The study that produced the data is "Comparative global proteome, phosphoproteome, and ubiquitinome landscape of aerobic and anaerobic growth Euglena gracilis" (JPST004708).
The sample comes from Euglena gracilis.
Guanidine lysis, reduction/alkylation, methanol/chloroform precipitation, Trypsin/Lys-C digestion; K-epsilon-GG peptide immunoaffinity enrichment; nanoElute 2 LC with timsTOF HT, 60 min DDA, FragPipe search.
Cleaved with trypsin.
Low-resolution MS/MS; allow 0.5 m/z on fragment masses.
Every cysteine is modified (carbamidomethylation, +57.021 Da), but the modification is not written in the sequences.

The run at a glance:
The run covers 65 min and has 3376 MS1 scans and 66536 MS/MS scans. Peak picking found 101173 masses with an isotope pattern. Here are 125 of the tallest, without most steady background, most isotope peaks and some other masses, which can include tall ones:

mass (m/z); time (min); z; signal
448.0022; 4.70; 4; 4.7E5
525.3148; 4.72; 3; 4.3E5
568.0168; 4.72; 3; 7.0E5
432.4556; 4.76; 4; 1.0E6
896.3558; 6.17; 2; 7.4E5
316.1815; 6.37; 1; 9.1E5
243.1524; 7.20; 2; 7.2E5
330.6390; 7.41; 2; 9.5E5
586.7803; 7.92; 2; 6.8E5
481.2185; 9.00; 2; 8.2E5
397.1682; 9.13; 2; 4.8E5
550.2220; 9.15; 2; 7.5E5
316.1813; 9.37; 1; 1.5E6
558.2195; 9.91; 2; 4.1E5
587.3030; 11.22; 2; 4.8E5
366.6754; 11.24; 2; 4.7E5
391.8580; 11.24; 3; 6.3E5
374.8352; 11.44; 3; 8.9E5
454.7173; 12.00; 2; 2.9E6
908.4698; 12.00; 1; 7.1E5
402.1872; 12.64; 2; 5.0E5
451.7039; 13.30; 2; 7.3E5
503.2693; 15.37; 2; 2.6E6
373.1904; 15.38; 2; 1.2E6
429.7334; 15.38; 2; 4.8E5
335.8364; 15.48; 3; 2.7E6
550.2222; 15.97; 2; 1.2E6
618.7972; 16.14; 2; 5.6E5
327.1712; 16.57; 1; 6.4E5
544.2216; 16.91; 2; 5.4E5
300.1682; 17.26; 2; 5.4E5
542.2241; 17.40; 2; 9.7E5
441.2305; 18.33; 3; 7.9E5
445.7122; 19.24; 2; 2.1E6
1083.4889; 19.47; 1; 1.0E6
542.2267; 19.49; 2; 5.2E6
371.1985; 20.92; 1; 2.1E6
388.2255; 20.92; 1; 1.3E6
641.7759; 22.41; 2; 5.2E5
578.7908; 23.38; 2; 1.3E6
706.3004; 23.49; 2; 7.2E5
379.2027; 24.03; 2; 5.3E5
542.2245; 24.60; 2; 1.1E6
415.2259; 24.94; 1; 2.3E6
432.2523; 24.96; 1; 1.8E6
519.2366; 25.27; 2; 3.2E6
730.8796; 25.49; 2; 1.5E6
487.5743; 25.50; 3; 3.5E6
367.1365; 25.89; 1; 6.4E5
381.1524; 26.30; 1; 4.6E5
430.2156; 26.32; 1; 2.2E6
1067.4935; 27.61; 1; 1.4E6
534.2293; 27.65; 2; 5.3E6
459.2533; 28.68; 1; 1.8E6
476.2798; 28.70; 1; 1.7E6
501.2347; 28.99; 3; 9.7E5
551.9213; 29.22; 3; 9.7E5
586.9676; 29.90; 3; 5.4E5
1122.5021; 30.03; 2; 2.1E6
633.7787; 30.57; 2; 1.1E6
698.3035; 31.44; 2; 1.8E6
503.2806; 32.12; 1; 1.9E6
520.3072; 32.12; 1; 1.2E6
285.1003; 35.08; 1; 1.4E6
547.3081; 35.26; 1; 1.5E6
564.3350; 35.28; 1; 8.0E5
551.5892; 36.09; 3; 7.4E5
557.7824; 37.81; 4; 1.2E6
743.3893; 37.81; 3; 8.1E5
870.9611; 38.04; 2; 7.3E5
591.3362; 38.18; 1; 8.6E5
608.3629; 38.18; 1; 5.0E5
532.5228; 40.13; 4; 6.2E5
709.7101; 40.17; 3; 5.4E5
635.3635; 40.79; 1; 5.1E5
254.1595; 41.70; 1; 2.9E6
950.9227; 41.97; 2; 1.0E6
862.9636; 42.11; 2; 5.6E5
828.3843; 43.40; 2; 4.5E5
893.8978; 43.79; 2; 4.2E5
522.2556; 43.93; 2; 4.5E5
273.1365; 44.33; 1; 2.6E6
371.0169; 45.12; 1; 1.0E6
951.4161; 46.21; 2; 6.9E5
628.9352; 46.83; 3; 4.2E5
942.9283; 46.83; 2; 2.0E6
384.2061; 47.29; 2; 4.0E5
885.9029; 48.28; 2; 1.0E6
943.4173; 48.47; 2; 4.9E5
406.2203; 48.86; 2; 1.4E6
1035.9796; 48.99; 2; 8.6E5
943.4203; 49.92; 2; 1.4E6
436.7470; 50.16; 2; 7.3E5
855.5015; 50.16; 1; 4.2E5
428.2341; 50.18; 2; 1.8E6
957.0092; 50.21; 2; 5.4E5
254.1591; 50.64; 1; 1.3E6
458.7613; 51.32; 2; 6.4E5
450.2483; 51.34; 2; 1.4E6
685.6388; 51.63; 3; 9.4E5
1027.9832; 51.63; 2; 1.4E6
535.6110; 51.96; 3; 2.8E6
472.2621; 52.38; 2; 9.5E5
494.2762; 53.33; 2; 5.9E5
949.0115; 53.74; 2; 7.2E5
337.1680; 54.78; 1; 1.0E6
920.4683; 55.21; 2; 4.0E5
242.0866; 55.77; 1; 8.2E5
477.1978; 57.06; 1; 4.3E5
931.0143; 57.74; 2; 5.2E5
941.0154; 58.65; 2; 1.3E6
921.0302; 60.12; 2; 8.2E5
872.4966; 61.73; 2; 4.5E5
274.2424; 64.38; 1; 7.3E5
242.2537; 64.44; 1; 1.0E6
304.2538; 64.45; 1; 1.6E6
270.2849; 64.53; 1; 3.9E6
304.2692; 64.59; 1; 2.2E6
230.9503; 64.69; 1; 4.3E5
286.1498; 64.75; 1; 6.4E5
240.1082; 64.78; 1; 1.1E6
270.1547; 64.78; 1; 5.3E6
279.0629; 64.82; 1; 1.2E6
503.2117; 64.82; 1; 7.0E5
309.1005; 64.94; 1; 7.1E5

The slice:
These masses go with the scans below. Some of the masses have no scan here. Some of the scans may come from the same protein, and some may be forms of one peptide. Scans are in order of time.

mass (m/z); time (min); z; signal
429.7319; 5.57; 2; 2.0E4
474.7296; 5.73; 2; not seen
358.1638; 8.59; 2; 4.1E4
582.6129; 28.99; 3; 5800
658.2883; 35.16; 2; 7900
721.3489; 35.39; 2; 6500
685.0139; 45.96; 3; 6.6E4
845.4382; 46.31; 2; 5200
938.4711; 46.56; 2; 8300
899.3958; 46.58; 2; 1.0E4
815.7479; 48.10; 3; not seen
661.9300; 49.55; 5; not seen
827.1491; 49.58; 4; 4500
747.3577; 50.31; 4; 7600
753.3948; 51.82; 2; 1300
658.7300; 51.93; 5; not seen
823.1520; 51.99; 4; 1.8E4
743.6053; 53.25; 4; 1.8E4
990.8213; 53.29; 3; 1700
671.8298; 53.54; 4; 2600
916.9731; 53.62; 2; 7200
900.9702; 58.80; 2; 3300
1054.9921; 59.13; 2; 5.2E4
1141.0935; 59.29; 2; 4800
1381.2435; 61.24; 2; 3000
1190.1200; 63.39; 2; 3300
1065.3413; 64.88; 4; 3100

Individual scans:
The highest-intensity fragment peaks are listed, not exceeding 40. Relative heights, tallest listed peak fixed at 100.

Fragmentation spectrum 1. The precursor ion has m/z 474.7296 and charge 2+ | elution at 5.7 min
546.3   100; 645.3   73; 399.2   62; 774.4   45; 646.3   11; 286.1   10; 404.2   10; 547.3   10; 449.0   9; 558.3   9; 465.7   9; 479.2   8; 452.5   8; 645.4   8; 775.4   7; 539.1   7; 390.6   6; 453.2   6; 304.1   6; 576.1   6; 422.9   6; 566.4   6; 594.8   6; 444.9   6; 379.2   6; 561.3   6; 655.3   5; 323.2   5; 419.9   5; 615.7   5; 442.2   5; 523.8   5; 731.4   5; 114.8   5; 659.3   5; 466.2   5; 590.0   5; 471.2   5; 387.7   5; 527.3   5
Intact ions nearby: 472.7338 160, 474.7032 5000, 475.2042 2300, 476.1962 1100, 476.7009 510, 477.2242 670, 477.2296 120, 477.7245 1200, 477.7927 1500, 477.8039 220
Call: SSEVFHSR
Match confidence: 0.98
Close rivals: none found
From: Chloroplast light-harvesting complex I protein (Lhca10, A8HPE4, Euglena gracilis)
Fragment annotation: 286.1 (b3-H2O), 304.1 (b3), 323.2 (y5^2), 399.2 (y3), 465.7 (parent-H2O^2), 546.3 (y4), 547.3 (y4+i), 645.3 (y5), 659.3 (a6), 774.4 (y6), 775.4 (y6+i)

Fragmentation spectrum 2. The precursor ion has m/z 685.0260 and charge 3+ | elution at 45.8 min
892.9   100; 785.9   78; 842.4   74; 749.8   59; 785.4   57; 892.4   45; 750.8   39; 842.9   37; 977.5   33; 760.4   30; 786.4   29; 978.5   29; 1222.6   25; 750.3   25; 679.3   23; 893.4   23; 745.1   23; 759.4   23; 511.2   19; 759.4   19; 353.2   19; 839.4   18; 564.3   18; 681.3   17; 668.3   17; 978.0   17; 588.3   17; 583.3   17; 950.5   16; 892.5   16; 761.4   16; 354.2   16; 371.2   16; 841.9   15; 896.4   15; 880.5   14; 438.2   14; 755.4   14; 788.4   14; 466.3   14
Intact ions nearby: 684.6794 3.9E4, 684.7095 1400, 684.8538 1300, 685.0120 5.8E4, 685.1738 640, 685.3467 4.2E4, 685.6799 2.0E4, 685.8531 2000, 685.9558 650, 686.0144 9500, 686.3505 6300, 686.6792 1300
Call: none found

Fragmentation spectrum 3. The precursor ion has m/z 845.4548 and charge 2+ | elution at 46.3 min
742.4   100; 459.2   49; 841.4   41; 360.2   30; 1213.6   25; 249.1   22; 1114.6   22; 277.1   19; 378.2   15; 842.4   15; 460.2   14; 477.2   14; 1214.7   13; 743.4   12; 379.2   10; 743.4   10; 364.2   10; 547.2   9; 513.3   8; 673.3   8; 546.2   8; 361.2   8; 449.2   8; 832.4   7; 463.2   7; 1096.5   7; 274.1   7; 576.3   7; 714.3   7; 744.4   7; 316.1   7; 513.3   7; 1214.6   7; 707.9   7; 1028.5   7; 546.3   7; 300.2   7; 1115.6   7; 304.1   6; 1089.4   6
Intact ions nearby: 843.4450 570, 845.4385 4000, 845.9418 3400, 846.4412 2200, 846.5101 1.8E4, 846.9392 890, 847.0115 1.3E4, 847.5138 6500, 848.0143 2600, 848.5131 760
Call: LYTVVSWVPVHDFK
Match confidence: 0.99
Close rivals: none found
From: 60S large subunit ribosomal protein eL31 (A0A7L5NT37, Euglena gracilis)
Fragment annotation: 249.1 (a2), 277.1 (b2), 360.2 (b3-H2O), 378.2 (b3), 449.2 (a4), 459.2 (b4-H2O), 460.2 (b4-H2O+i), 477.2 (b4), 546.2 (y4), 576.3 (b5), 707.9 (y12^2), 742.4 (y6), 743.4 (y6+i), 832.4 (b7-NH3), 841.4 (y7), 842.4 (y7+i), 1028.5 (b9-NH3), 1096.5 (y9-H2O), 1114.6 (y9), 1115.6 (y9+i), 1213.6 (y10), 1214.6 (y10+i)

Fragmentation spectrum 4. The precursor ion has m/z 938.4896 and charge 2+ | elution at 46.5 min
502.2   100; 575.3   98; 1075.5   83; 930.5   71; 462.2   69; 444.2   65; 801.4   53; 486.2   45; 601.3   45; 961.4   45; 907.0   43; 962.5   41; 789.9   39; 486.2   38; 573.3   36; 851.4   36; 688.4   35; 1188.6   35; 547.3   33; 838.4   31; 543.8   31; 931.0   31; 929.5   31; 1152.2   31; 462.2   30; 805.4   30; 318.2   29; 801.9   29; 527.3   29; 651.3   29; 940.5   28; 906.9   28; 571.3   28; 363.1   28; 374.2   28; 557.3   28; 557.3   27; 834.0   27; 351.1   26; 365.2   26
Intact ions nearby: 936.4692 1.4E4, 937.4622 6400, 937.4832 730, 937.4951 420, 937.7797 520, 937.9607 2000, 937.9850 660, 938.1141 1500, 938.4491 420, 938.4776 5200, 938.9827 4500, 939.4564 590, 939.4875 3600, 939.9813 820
Call: not identified

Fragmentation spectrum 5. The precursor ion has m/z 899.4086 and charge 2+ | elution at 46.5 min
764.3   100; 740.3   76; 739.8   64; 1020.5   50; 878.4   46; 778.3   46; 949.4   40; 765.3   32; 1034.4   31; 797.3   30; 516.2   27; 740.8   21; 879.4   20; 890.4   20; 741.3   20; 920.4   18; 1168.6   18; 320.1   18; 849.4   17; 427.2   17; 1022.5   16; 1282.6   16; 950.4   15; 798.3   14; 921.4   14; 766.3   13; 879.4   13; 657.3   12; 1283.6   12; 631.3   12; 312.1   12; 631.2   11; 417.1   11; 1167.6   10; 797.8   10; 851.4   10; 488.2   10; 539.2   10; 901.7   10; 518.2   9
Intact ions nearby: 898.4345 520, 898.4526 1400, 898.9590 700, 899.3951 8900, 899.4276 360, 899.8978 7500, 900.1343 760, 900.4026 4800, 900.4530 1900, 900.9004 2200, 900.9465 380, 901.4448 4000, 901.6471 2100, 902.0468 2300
Call: GFDPVDFAANPESFER
Match confidence: 0.99
Close rivals: none found
From: Chloroplast light-harvesting complex I protein (Lhca10, A8HPE4, Euglena gracilis)
Fragment annotation: 320.1 (b3), 417.1 (b4), 488.2 (a5), 516.2 (b5), 631.3 (b6), 740.3 (y13^2), 764.3 (y6), 765.3 (y6+i), 778.3 (b7), 797.3 (y14^2), 849.4 (b8), 878.4 (y7), 879.4 (y7+i), 890.4 (parent-H2O^2), 920.4 (b9), 921.4 (b9+i), 949.4 (y8), 950.4 (y8+i), 1020.5 (y9), 1034.4 (b10), 1167.6 (y10), 1282.6 (y11), 1283.6 (y11+i)

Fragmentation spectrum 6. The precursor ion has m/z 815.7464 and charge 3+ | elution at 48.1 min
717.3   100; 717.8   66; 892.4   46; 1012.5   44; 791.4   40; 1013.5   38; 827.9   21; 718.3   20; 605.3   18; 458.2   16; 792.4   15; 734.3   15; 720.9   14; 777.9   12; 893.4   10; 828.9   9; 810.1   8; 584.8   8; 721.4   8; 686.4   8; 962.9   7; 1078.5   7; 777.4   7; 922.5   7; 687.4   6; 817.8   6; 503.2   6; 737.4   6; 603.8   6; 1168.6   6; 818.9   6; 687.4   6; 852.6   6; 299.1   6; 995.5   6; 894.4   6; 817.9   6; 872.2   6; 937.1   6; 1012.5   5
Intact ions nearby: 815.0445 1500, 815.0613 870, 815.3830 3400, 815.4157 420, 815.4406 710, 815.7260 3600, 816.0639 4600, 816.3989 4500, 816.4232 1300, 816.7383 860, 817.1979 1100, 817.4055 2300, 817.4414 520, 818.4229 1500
Call: RPVWFPGATPPAYLTGEFPADR
Match confidence: 0.99
Close rivals: none found
From: Chloroplast light-harvesting complex I protein (Lhca10, A8HPE4, Euglena gracilis)
Fragment annotation: 458.2 (y4), 503.2 (y9^2), 584.8 (y10^2), 603.8 (b11^2), 605.3 (y5), 686.4 (b5), 717.3 (y13^2), 720.9 (b13^2), 734.3 (y6), 777.9 (b14^2), 791.4 (y7), 792.4 (y7+i), 810.1 (parent-H2O^3), 827.9 (b15^2), 892.4 (y8), 893.4 (y8+i), 995.5 (b9-NH3), 1012.5 (b9), 1078.5 (b20^2), 1168.6 (y10)

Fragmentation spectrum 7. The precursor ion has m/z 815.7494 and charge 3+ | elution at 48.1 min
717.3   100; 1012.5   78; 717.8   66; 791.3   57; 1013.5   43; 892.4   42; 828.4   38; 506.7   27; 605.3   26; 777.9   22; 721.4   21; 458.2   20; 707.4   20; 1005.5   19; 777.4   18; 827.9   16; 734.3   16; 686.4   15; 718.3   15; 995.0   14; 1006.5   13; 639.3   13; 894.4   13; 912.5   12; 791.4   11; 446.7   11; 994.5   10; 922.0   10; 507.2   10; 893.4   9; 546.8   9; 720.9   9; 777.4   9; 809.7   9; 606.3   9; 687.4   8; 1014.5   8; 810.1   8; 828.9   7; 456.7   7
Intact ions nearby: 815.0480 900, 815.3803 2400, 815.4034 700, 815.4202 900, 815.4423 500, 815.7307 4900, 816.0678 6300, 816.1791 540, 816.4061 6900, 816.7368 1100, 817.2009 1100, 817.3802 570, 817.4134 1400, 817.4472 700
The same precursor as scan 6 and at about the same time. Recurring here: that scan's b13^2, b14^2, y4, y5, y6, y7, y8 and y13^2.
Call: RPVWFPGATPPAYLTGEFPADR
Match confidence: 0.90
Close rivals: none found
From: Chloroplast light-harvesting complex I protein (Lhca10, A8HPE4, Euglena gracilis)
Fragment annotation: 446.7 (y8^2), 456.7 (b8^2), 458.2 (y4), 506.7 (b9^2), 605.3 (y5), 606.3 (y5+i), 639.3 (b12^2), 686.4 (b5), 687.4 (b5+i), 717.3 (y13^2), 721.4 (b13^2), 734.3 (y6), 777.9 (b14^2), 791.3 (y7), 809.7 (parent-H2O^3), 828.4 (b15^2), 892.4 (y8), 893.4 (y8+i), 894.4 (b8-NH3), 995.0 (b18^2), 1005.5 (y9), 1006.5 (y9+i), 1012.5 (b9), 1013.5 (b9+i)

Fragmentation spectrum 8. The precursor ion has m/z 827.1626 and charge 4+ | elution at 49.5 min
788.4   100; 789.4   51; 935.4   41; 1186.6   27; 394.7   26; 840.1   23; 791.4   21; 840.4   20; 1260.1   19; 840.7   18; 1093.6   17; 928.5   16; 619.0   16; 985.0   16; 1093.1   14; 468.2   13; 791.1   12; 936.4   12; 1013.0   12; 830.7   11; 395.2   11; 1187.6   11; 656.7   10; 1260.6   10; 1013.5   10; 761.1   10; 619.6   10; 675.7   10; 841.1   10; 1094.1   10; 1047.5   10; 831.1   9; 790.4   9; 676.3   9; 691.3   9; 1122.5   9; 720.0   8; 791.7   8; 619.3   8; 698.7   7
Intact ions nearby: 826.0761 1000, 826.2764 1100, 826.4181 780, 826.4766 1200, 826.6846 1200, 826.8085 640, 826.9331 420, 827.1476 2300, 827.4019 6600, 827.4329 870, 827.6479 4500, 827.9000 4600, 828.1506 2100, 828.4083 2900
Call: YRVAQ[Deamidated]VIHGRWAM[Oxidation]LGVLGCWFPECINR
Match confidence: 0.80
Close rivals: none found
From: Light harvesting chlorophyll a /b binding protein of PSII (LHCPII, Q39725, Euglena gracilis), if the peptide is right
Fragment annotation: 468.2 (y7^2), 619.3 (b5), 691.3 (y5), 720.0 (b12^2), 788.4 (y6), 789.4 (y6+i), 791.4 (b20^3), 840.4 (b21^3), 928.5 (b16^2), 935.4 (y7), 936.4 (y7+i), 985.0 (b17^2), 1013.0 (b18^2), 1093.6 (b19^2), 1186.6 (b20^2)

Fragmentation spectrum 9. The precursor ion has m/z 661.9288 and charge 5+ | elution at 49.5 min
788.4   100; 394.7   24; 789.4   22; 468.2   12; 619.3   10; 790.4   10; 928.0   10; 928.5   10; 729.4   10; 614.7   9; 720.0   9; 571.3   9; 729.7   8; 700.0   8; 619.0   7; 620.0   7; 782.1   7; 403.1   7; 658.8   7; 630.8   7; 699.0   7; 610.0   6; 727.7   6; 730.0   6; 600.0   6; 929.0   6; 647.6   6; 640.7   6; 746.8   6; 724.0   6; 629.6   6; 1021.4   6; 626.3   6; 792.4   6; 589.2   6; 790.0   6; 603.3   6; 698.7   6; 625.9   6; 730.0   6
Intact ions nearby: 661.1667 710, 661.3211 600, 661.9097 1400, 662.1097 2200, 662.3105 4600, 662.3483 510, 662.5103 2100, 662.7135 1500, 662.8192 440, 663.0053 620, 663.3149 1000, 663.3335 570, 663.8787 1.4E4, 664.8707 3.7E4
Call: YRVAQ[Deamidated]VIHGRWAM[Oxidation]LGVLGCWFPECINR
Match confidence: 0.50
Close rivals: none found
From: Light harvesting chlorophyll a /b binding protein of PSII (LHCPII, Q39725, Euglena gracilis), if the peptide is right
Fragment annotation: 394.7 (y6^2), 468.2 (y7^2), 619.3 (b5), 720.0 (b12^2), 729.4 (b19^3), 788.4 (y6), 789.4 (y6+i), 928.0 (b16^2)

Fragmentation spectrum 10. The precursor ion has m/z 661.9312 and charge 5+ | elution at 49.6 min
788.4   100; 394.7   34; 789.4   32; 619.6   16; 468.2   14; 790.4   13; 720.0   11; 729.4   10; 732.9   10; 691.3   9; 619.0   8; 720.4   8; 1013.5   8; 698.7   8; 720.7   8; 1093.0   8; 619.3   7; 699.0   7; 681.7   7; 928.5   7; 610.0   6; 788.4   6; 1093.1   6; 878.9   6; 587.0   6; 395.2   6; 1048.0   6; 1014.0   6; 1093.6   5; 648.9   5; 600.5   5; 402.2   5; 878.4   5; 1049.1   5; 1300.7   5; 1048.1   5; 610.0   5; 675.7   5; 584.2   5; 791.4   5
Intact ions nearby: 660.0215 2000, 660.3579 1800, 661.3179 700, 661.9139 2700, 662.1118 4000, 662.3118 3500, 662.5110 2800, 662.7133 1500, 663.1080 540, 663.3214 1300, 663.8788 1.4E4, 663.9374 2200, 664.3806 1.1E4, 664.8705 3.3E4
Call: YRVAQ[Deamidated]VIHGRWAM[Oxidation]LGVLGCWFPECINR
Match confidence: 0.80
Close rivals: none found
From: Light harvesting chlorophyll a /b binding protein of PSII (LHCPII, Q39725, Euglena gracilis), if the peptide is right
Fragment annotation: 394.7 (y6^2), 468.2 (y7^2), 619.0 (b16^3), 619.3 (b5), 691.3 (y5), 720.0 (b12^2), 729.4 (b19^3), 788.4 (y6), 878.4 (b15^2), 928.5 (b16^2), 1013.5 (b18^2), 1093.0 (b19^2)

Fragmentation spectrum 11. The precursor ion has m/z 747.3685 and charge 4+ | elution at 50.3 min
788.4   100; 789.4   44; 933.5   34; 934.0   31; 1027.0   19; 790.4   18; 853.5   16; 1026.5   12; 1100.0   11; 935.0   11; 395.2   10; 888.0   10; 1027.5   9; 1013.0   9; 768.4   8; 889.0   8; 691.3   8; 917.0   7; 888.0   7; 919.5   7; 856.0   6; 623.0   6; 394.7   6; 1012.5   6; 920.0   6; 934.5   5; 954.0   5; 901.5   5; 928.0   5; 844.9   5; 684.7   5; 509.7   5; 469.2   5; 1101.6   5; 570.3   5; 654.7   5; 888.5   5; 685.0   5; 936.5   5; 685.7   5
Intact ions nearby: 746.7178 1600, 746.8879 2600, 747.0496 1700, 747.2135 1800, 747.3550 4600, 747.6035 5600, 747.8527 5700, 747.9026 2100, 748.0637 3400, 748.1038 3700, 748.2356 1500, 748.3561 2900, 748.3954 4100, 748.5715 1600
Call: VAQ[Deamidated]VIHGRWAM[Oxidation]LGVLGCWFPECINR
Match confidence: 0.70
Close rivals: none found
From: Light harvesting chlorophyll a /b binding protein of PSII (LHCPII, Q39725, Euglena gracilis), if the peptide is right
Fragment annotation: 395.2 (y6^2), 691.3 (y5), 768.4 (b14^2), 788.4 (y6), 789.4 (y6+i), 853.5 (b16^2), 933.5 (b17^2), 1027.0 (b18^2), 1100.0 (b19^2), 1101.6 (b10-H2O)

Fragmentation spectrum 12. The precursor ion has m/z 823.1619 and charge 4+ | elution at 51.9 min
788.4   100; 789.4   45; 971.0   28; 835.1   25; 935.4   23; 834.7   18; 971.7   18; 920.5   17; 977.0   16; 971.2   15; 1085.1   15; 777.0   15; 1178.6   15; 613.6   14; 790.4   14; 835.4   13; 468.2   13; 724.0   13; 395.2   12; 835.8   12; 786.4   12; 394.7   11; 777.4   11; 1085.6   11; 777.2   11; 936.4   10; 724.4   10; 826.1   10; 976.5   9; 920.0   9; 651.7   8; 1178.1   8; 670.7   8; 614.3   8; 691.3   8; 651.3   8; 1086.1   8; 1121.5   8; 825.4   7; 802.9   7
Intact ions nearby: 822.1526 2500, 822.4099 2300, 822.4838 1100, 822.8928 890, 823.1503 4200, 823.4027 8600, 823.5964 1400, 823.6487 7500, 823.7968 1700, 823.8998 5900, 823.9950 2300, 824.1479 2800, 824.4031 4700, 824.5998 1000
Call: YRVAQ[Deamidated]VIHGRWAMLGVLGCWFPECINR
Match confidence: 0.65
Close rivals: none found
From: Light harvesting chlorophyll a /b binding protein of PSII (LHCPII, Q39725, Euglena gracilis), if the peptide is right
Fragment annotation: 468.2 (y7^2), 651.7 (b17^3), 670.7 (b18^3), 691.3 (y5), 724.0 (b19^3), 788.4 (y6), 789.4 (y6+i), 835.1 (b21^3), 920.5 (b16^2), 935.4 (y7), 936.4 (y7+i), 977.0 (b17^2), 1085.1 (b19^2), 1121.5 (y8), 1178.6 (b20^2)

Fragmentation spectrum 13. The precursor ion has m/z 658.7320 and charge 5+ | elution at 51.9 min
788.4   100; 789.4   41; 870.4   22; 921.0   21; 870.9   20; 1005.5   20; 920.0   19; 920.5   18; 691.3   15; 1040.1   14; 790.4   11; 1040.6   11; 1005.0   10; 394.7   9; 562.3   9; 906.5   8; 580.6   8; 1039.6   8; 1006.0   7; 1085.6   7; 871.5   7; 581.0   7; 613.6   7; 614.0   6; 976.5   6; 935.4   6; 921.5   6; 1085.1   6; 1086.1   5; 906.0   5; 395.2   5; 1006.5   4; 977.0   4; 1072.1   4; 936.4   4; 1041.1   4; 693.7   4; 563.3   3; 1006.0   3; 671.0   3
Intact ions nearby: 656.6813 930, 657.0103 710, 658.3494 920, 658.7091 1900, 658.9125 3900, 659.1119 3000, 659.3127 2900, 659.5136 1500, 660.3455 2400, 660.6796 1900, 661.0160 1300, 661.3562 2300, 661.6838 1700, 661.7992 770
Call: YRVAQ[Deamidated]VIHGRWAMLGVLGCWFPECINR
Match confidence: 0.70
Close rivals: none found
From: Light harvesting chlorophyll a /b binding protein of PSII (LHCPII, Q39725, Euglena gracilis), if the peptide is right
Fragment annotation: 394.7 (y6^2), 562.3 (y4), 563.3 (y4+i), 691.3 (y5), 788.4 (y6), 789.4 (y6+i), 870.4 (b15^2), 920.0 (b16^2), 935.4 (y7), 936.4 (y7+i), 976.5 (b17^2), 1005.5 (b18^2), 1085.1 (b19^2)

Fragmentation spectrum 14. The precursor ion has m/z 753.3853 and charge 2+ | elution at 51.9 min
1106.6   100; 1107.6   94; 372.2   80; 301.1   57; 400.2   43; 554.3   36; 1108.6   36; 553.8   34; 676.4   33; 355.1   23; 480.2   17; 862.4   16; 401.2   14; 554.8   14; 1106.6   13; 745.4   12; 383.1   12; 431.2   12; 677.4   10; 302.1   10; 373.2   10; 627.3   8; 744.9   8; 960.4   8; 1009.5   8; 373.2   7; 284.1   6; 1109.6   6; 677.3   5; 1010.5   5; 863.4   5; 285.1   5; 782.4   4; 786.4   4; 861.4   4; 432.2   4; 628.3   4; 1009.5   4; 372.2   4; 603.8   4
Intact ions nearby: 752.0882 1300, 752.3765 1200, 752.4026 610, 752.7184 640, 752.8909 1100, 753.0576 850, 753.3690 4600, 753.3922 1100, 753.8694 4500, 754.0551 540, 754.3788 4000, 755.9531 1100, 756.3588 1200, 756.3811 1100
Call: WGGVPFGEPVWFK
Match confidence: 0.99
Close rivals: none found
From: Light harvesting chlorophyll a /b binding protein of PSII (LHCPII, Q39725, Euglena gracilis)
Fragment annotation: 284.1 (b3-NH3), 301.1 (b3), 372.2 (a4), 383.1 (b4-NH3), 400.2 (b4), 401.2 (b4+i), 480.2 (y3), 554.3 (y9^2), 603.8 (y10^2), 627.3 (b6-NH3), 628.3 (b6-NH3+i), 676.4 (y5), 677.3 (y5+i), 745.4 (parent-NH3^2), 862.4 (y7), 863.4 (y7+i), 1009.5 (y8), 1010.5 (y8+i), 1106.6 (y9)

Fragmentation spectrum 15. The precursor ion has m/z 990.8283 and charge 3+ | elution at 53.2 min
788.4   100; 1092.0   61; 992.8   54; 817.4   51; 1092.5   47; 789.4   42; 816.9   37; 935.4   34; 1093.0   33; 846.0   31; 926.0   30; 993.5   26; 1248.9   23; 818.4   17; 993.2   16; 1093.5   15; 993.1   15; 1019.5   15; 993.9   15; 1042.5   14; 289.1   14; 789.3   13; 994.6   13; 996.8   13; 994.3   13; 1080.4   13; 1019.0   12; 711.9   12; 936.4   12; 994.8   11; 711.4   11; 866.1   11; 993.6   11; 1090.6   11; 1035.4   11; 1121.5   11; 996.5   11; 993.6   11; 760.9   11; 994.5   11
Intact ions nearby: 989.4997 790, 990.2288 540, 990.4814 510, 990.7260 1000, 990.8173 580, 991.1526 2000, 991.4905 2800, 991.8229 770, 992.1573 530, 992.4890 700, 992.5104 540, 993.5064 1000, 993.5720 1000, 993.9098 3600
Call: VAQ[Deamidated]VIHGRWAMLGVLGCWFPECINR
Match confidence: 0.65
Close rivals: none found
From: Light harvesting chlorophyll a /b binding protein of PSII (LHCPII, Q39725, Euglena gracilis), if the peptide is right
Fragment annotation: 289.1 (y2), 711.4 (b13^2), 760.9 (b14^2 or b20^3), 788.4 (y6), 789.3 (y6+i), 817.4 (b15^2), 846.0 (b16^2), 926.0 (b17^2), 935.4 (y7), 936.4 (y7+i), 1019.0 (b18^2), 1092.0 (b19^2), 1121.5 (y8)

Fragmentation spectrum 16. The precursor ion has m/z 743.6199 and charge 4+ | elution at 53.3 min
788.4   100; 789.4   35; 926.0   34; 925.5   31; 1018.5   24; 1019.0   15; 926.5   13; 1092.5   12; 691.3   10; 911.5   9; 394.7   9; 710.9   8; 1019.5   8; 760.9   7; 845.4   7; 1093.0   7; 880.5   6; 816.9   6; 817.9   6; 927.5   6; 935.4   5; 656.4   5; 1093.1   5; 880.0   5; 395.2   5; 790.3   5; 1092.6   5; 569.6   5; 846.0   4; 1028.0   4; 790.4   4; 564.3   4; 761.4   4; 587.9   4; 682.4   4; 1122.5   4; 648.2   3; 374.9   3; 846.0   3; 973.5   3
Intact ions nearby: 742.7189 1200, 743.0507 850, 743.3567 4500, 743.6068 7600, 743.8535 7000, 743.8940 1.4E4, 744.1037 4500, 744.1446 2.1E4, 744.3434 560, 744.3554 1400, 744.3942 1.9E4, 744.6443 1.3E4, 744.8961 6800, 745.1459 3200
Call: VAQ[Deamidated]VIHGRWAMLGVLGCWFPECINR at M+1
Match confidence: 0.90
Close rivals: none found
From: Light harvesting chlorophyll a /b binding protein of PSII (LHCPII, Q39725, Euglena gracilis)
Fragment annotation: 394.7 (y6^2), 682.4 (b12^2), 691.3 (y5), 710.9 (b13^2), 788.4 (y6), 789.4 (y6+i), 816.9 (b15^2), 926.0 (b17^2), 935.4 (y7), 1018.5 (b18^2), 1092.5 (b19^2)

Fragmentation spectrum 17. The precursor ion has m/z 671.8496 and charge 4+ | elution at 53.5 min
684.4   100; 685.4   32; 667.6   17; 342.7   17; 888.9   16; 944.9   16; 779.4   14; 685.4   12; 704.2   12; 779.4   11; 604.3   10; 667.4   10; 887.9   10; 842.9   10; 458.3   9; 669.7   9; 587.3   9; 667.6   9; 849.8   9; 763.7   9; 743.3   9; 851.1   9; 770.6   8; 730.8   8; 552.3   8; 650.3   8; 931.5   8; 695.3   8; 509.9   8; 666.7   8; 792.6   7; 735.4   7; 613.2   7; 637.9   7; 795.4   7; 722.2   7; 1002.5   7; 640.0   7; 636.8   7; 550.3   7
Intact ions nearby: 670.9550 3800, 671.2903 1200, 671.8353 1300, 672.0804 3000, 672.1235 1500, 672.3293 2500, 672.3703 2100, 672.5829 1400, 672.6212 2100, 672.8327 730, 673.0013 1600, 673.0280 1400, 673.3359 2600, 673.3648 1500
Call: ASEVFHGRMAMLGVAGCLIPELLGR
Match confidence: 0.90
Close rivals: none found
From: Chloroplast light-harvesting complex I protein (Lhca10, A8HPE4, Euglena gracilis)
Fragment annotation: 342.7 (y6^2), 458.3 (y4), 587.3 (y5), 684.4 (y6), 685.4 (y6+i), 743.3 (b21^3), 770.6 (b15-H2O^2), 779.4 (b15^2 or y7-H2O), 842.9 (y23^3), 887.9 (b17^2), 944.9 (b18^2)

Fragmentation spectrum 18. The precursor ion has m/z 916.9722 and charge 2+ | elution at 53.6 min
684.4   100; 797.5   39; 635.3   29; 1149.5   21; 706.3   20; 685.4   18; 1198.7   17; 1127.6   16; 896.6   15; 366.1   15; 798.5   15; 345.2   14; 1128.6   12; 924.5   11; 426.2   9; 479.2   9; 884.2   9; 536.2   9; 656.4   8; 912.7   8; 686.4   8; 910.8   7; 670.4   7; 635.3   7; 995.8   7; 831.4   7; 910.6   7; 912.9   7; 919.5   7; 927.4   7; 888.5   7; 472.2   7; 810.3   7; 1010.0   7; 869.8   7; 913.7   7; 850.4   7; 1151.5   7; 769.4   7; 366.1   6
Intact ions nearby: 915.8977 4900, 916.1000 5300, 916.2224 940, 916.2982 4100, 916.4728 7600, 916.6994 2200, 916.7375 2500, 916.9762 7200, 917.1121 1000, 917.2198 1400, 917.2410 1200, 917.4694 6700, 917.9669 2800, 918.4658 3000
Call: M[Oxidation]AM[Oxidation]LGVAGCLIPELLGR
Match confidence: 0.99
Close rivals: none found
From: Chloroplast light-harvesting complex I protein (Lhca10, A8HPE4, Euglena gracilis)
Fragment annotation: 345.2 (y3), 366.1 (b3), 479.2 (b4), 536.2 (b5), 635.3 (b6), 684.4 (y6), 685.4 (y6+i), 706.3 (b7), 797.5 (y7), 798.5 (y7+i), 910.6 (y8), 1127.6 (y10), 1128.6 (y10+i), 1149.5 (b11), 1198.7 (y11)

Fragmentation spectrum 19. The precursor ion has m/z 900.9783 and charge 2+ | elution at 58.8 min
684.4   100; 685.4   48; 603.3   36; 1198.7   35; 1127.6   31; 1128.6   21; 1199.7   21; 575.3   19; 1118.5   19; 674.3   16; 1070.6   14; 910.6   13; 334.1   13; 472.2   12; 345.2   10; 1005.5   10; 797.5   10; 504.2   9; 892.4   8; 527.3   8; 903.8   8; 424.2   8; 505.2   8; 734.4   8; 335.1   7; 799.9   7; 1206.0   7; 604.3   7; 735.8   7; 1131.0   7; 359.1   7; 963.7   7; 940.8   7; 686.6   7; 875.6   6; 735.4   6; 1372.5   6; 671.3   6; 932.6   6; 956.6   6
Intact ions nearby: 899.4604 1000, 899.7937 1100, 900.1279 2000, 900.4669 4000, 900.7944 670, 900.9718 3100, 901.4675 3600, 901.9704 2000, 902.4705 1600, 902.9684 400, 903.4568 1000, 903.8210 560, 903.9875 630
Relative to scan 18, this peptide measures about 31.99 Da lighter. Recurring here: that scan's y3, y6, y7, y8, y10 and y11. Moved by the same mass: that scan's b3 to 334.1, b5 to 504.2, b6 to 603.3, b7 to 674.3.
Call: MAMLGVAGCLIPELLGR
Match confidence: 0.99
Close rivals: none found
From: Chloroplast light-harvesting complex I protein (Lhca10, A8HPE4, Euglena gracilis)
Fragment annotation: 334.1 (b3), 345.2 (y3), 504.2 (b5), 575.3 (a6), 603.3 (b6), 604.3 (b6+i), 674.3 (b7), 684.4 (y6), 685.4 (y6+i), 734.4 (y14^2), 797.5 (y7), 799.9 (y15^2), 910.6 (y8), 1070.6 (y9), 1127.6 (y10), 1128.6 (y10+i), 1198.7 (y11), 1199.7 (y11+i)

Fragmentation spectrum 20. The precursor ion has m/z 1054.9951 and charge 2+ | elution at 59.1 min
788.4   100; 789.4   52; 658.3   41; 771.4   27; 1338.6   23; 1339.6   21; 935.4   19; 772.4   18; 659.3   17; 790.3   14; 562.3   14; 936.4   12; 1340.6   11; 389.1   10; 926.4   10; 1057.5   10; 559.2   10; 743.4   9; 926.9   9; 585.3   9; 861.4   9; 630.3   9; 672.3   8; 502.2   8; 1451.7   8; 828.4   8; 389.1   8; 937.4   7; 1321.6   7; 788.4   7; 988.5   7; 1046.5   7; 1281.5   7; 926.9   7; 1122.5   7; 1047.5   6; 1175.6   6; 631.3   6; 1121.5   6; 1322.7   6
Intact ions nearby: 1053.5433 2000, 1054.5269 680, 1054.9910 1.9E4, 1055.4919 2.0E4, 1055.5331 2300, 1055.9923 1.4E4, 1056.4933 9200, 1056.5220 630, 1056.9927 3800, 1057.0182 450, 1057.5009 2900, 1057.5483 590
Call: WAMLGVLGCWFPECINR
Match confidence: 0.99
Close rivals: none found
From: Light harvesting chlorophyll a /b binding protein of PSII (LHCPII, Q39725, Euglena gracilis)
Fragment annotation: 389.1 (b3), 502.2 (b4), 559.2 (b5), 562.3 (y4), 630.3 (a6), 658.3 (b6), 659.3 (b6+i), 743.4 (a7), 771.4 (b7), 772.4 (b7+i), 788.4 (y6), 828.4 (b8), 861.4 (y14^2), 926.4 (y15^2), 935.4 (y7), 936.4 (y7+i), 988.5 (b9), 1121.5 (y8), 1281.5 (y9), 1321.6 (b11), 1322.7 (b11+i), 1338.6 (y10), 1339.6 (y10+i), 1451.7 (y11)

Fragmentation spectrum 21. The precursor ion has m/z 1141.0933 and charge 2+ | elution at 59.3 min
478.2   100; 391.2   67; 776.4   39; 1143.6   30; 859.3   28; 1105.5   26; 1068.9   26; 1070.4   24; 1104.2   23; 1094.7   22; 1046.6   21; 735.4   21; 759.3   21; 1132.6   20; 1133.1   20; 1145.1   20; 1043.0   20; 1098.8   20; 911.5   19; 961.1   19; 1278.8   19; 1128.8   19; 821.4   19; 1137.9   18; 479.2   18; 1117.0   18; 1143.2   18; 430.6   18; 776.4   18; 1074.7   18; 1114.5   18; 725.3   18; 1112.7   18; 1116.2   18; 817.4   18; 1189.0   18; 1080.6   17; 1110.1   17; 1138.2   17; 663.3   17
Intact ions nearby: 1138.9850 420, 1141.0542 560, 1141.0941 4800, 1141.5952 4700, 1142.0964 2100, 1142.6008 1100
Call: no confident match

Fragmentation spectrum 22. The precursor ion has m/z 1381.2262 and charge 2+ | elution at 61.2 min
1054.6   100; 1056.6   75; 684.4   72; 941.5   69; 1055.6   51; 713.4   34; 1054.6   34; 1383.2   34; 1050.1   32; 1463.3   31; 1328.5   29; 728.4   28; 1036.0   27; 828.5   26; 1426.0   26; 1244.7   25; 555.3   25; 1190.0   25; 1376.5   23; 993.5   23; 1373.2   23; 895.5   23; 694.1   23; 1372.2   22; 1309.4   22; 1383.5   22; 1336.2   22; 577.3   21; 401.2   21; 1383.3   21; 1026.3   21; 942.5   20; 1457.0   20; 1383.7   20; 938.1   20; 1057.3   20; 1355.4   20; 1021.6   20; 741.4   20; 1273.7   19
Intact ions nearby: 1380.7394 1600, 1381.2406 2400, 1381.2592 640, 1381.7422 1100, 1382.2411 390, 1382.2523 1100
Call: none found

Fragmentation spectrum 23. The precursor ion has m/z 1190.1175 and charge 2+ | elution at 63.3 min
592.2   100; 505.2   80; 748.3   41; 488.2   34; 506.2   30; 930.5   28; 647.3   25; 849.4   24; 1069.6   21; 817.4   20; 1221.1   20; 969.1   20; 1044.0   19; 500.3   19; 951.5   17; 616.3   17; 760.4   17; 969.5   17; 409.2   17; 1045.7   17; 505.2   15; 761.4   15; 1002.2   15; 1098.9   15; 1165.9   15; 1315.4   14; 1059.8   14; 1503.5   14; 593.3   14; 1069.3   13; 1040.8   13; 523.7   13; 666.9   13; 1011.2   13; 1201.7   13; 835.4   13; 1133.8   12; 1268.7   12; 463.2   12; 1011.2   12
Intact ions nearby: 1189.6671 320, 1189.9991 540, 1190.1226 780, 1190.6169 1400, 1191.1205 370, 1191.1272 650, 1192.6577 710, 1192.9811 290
Call: LAMIAFLGLVSQANTTGVSPFQN
Match confidence: 0.90
Close rivals: none found
From: Chloroplast light-harvesting complex I protein (Lhca10, A8HPE4, Euglena gracilis)
Fragment annotation: 488.2 (y4-NH3), 500.3 (b5), 505.2 (y4), 592.2 (y5), 593.3 (y5+i), 647.3 (b6), 748.3 (y7), 760.4 (b7), 817.4 (b8), 849.4 (y8), 930.5 (b9)

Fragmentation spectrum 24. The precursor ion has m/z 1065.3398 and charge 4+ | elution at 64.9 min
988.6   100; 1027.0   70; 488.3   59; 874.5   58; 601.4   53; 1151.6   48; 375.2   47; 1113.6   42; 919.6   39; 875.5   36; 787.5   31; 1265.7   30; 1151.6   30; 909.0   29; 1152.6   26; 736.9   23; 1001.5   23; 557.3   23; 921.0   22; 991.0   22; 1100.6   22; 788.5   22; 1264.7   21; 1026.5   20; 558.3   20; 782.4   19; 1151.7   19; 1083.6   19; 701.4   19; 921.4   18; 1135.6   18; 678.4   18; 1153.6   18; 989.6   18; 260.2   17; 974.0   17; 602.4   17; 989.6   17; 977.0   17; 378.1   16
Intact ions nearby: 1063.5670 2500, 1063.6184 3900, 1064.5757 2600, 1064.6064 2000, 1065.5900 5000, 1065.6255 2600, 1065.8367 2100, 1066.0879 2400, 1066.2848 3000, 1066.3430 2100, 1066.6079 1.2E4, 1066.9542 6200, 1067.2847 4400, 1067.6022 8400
Call: VLPGWGTAGIM[Oxidation]LIFM[Oxidation]TLFAIFLTIILEIYNSSVILDIK
Match confidence: 0.85
Close rivals: none found
From: Photosystem II reaction center protein H (psbH, P31555, Euglena gracilis)
Fragment annotation: 260.2 (y2), 375.2 (y3), 488.3 (y4), 601.4 (y5), 602.4 (y5+i), 736.9 (b14^2), 782.4 (b8), 787.5 (y7), 874.5 (y8), 875.5 (y8+i), 974.0 (y17^2), 988.6 (y9), 989.6 (y9+i), 991.0 (b18^2), 1027.0 (b19^2), 1083.6 (b20^2), 1151.6 (y10), 1264.7 (y11)

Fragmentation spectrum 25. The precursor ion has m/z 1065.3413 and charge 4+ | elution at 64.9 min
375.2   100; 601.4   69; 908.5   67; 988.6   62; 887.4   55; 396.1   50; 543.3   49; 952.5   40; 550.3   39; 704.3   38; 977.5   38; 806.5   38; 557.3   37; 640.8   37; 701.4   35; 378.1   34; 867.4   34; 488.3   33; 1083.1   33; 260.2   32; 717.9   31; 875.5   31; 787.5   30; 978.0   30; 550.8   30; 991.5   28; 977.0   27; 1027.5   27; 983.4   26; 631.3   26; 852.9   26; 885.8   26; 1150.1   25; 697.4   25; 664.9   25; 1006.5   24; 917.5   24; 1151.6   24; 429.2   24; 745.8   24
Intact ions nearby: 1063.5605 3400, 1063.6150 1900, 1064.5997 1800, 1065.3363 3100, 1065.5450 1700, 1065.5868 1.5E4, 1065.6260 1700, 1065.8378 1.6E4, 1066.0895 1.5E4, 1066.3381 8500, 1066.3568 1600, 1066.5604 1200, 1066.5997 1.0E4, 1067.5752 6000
The same precursor as scan 24 and at about the same time. Recurring here: scan 24's y2, y3, y4, y5, y7, y9 and y10.
Call: VLPGWGTAGIM[Oxidation]LIFM[Oxidation]TLFAIFLTIILEIYNSSVILDIK
Match confidence: 0.90
Close rivals: none found
From: Photosystem II reaction center protein H (psbH, P31555, Euglena gracilis)
Fragment annotation: 260.2 (y2), 375.2 (y3), 488.3 (y4), 601.4 (y5), 697.4 (y12^2), 787.5 (y7), 917.5 (y16^2 or b17^2), 952.5 (b10), 988.6 (y9), 1083.1 (b20^2), 1151.6 (y10)

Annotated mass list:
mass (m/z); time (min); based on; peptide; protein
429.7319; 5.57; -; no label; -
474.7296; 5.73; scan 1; SSEVFHSR; Lhca10
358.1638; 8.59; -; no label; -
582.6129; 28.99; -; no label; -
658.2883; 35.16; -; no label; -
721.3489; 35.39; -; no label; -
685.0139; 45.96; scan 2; no label; -
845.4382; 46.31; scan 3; LYTVVSWVPVHDFK; 60S large subunit ribosomal protein eL31 (A0A7L5NT37)
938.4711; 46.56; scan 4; no label; -
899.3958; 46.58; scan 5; GFDPVDFAANPESFER; Lhca10
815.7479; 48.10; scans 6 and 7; RPVWFPGATPPAYLTGEFPADR; Lhca10
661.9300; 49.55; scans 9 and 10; YRVAQ[Deamidated]VIHGRWAM[Oxidation]LGVLGCWFPECINR (uncertain); LHCPII, if the peptide is right
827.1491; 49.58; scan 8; YRVAQ[Deamidated]VIHGRWAM[Oxidation]LGVLGCWFPECINR (uncertain); LHCPII, if the peptide is right
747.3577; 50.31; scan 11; VAQ[Deamidated]VIHGRWAM[Oxidation]LGVLGCWFPECINR (uncertain); LHCPII, if the peptide is right
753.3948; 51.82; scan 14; WGGVPFGEPVWFK; LHCPII
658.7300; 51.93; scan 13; YRVAQ[Deamidated]VIHGRWAMLGVLGCWFPECINR (uncertain); LHCPII, if the peptide is right
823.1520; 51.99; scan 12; YRVAQ[Deamidated]VIHGRWAMLGVLGCWFPECINR (uncertain); LHCPII, if the peptide is right
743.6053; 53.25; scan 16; VAQ[Deamidated]VIHGRWAMLGVLGCWFPECINR at M+1; LHCPII
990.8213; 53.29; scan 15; VAQ[Deamidated]VIHGRWAMLGVLGCWFPECINR (uncertain); LHCPII, if the peptide is right
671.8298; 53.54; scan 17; ASEVFHGRMAMLGVAGCLIPELLGR; Lhca10
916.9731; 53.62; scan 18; M[Oxidation]AM[Oxidation]LGVAGCLIPELLGR; Lhca10
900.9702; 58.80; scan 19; MAMLGVAGCLIPELLGR; Lhca10
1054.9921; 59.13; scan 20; WAMLGVLGCWFPECINR; LHCPII
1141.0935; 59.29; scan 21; no label; -
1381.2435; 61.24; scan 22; no label; -
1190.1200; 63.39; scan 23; LAMIAFLGLVSQANTTGVSPFQN; Lhca10
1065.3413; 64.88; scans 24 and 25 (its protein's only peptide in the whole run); VLPGWGTAGIM[Oxidation]LIFM[Oxidation]TLFAIFLTIILEIYNSSVILDIK; psbH (rests on one peptide)

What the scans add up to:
- Scans 1, 5, 6, 7, 17, 18, 19 and 23: 6 peptides of Chloroplast light-harvesting complex I protein (Lhca10, A8HPE4, Euglena gracilis). These scans cover residues 28-50, 70-91, 110-117, 275-290 and 293-317 of its 786 residues.
- Scans 14, 16 and 20: 3 peptides of Light harvesting chlorophyll a /b binding protein of PSII (LHCPII, Q39725, Euglena gracilis). These scans cover residues 884-921 of its 1055 residues. Scans 8, 9, 10, 11, 12, 13 and 15 may belong here too.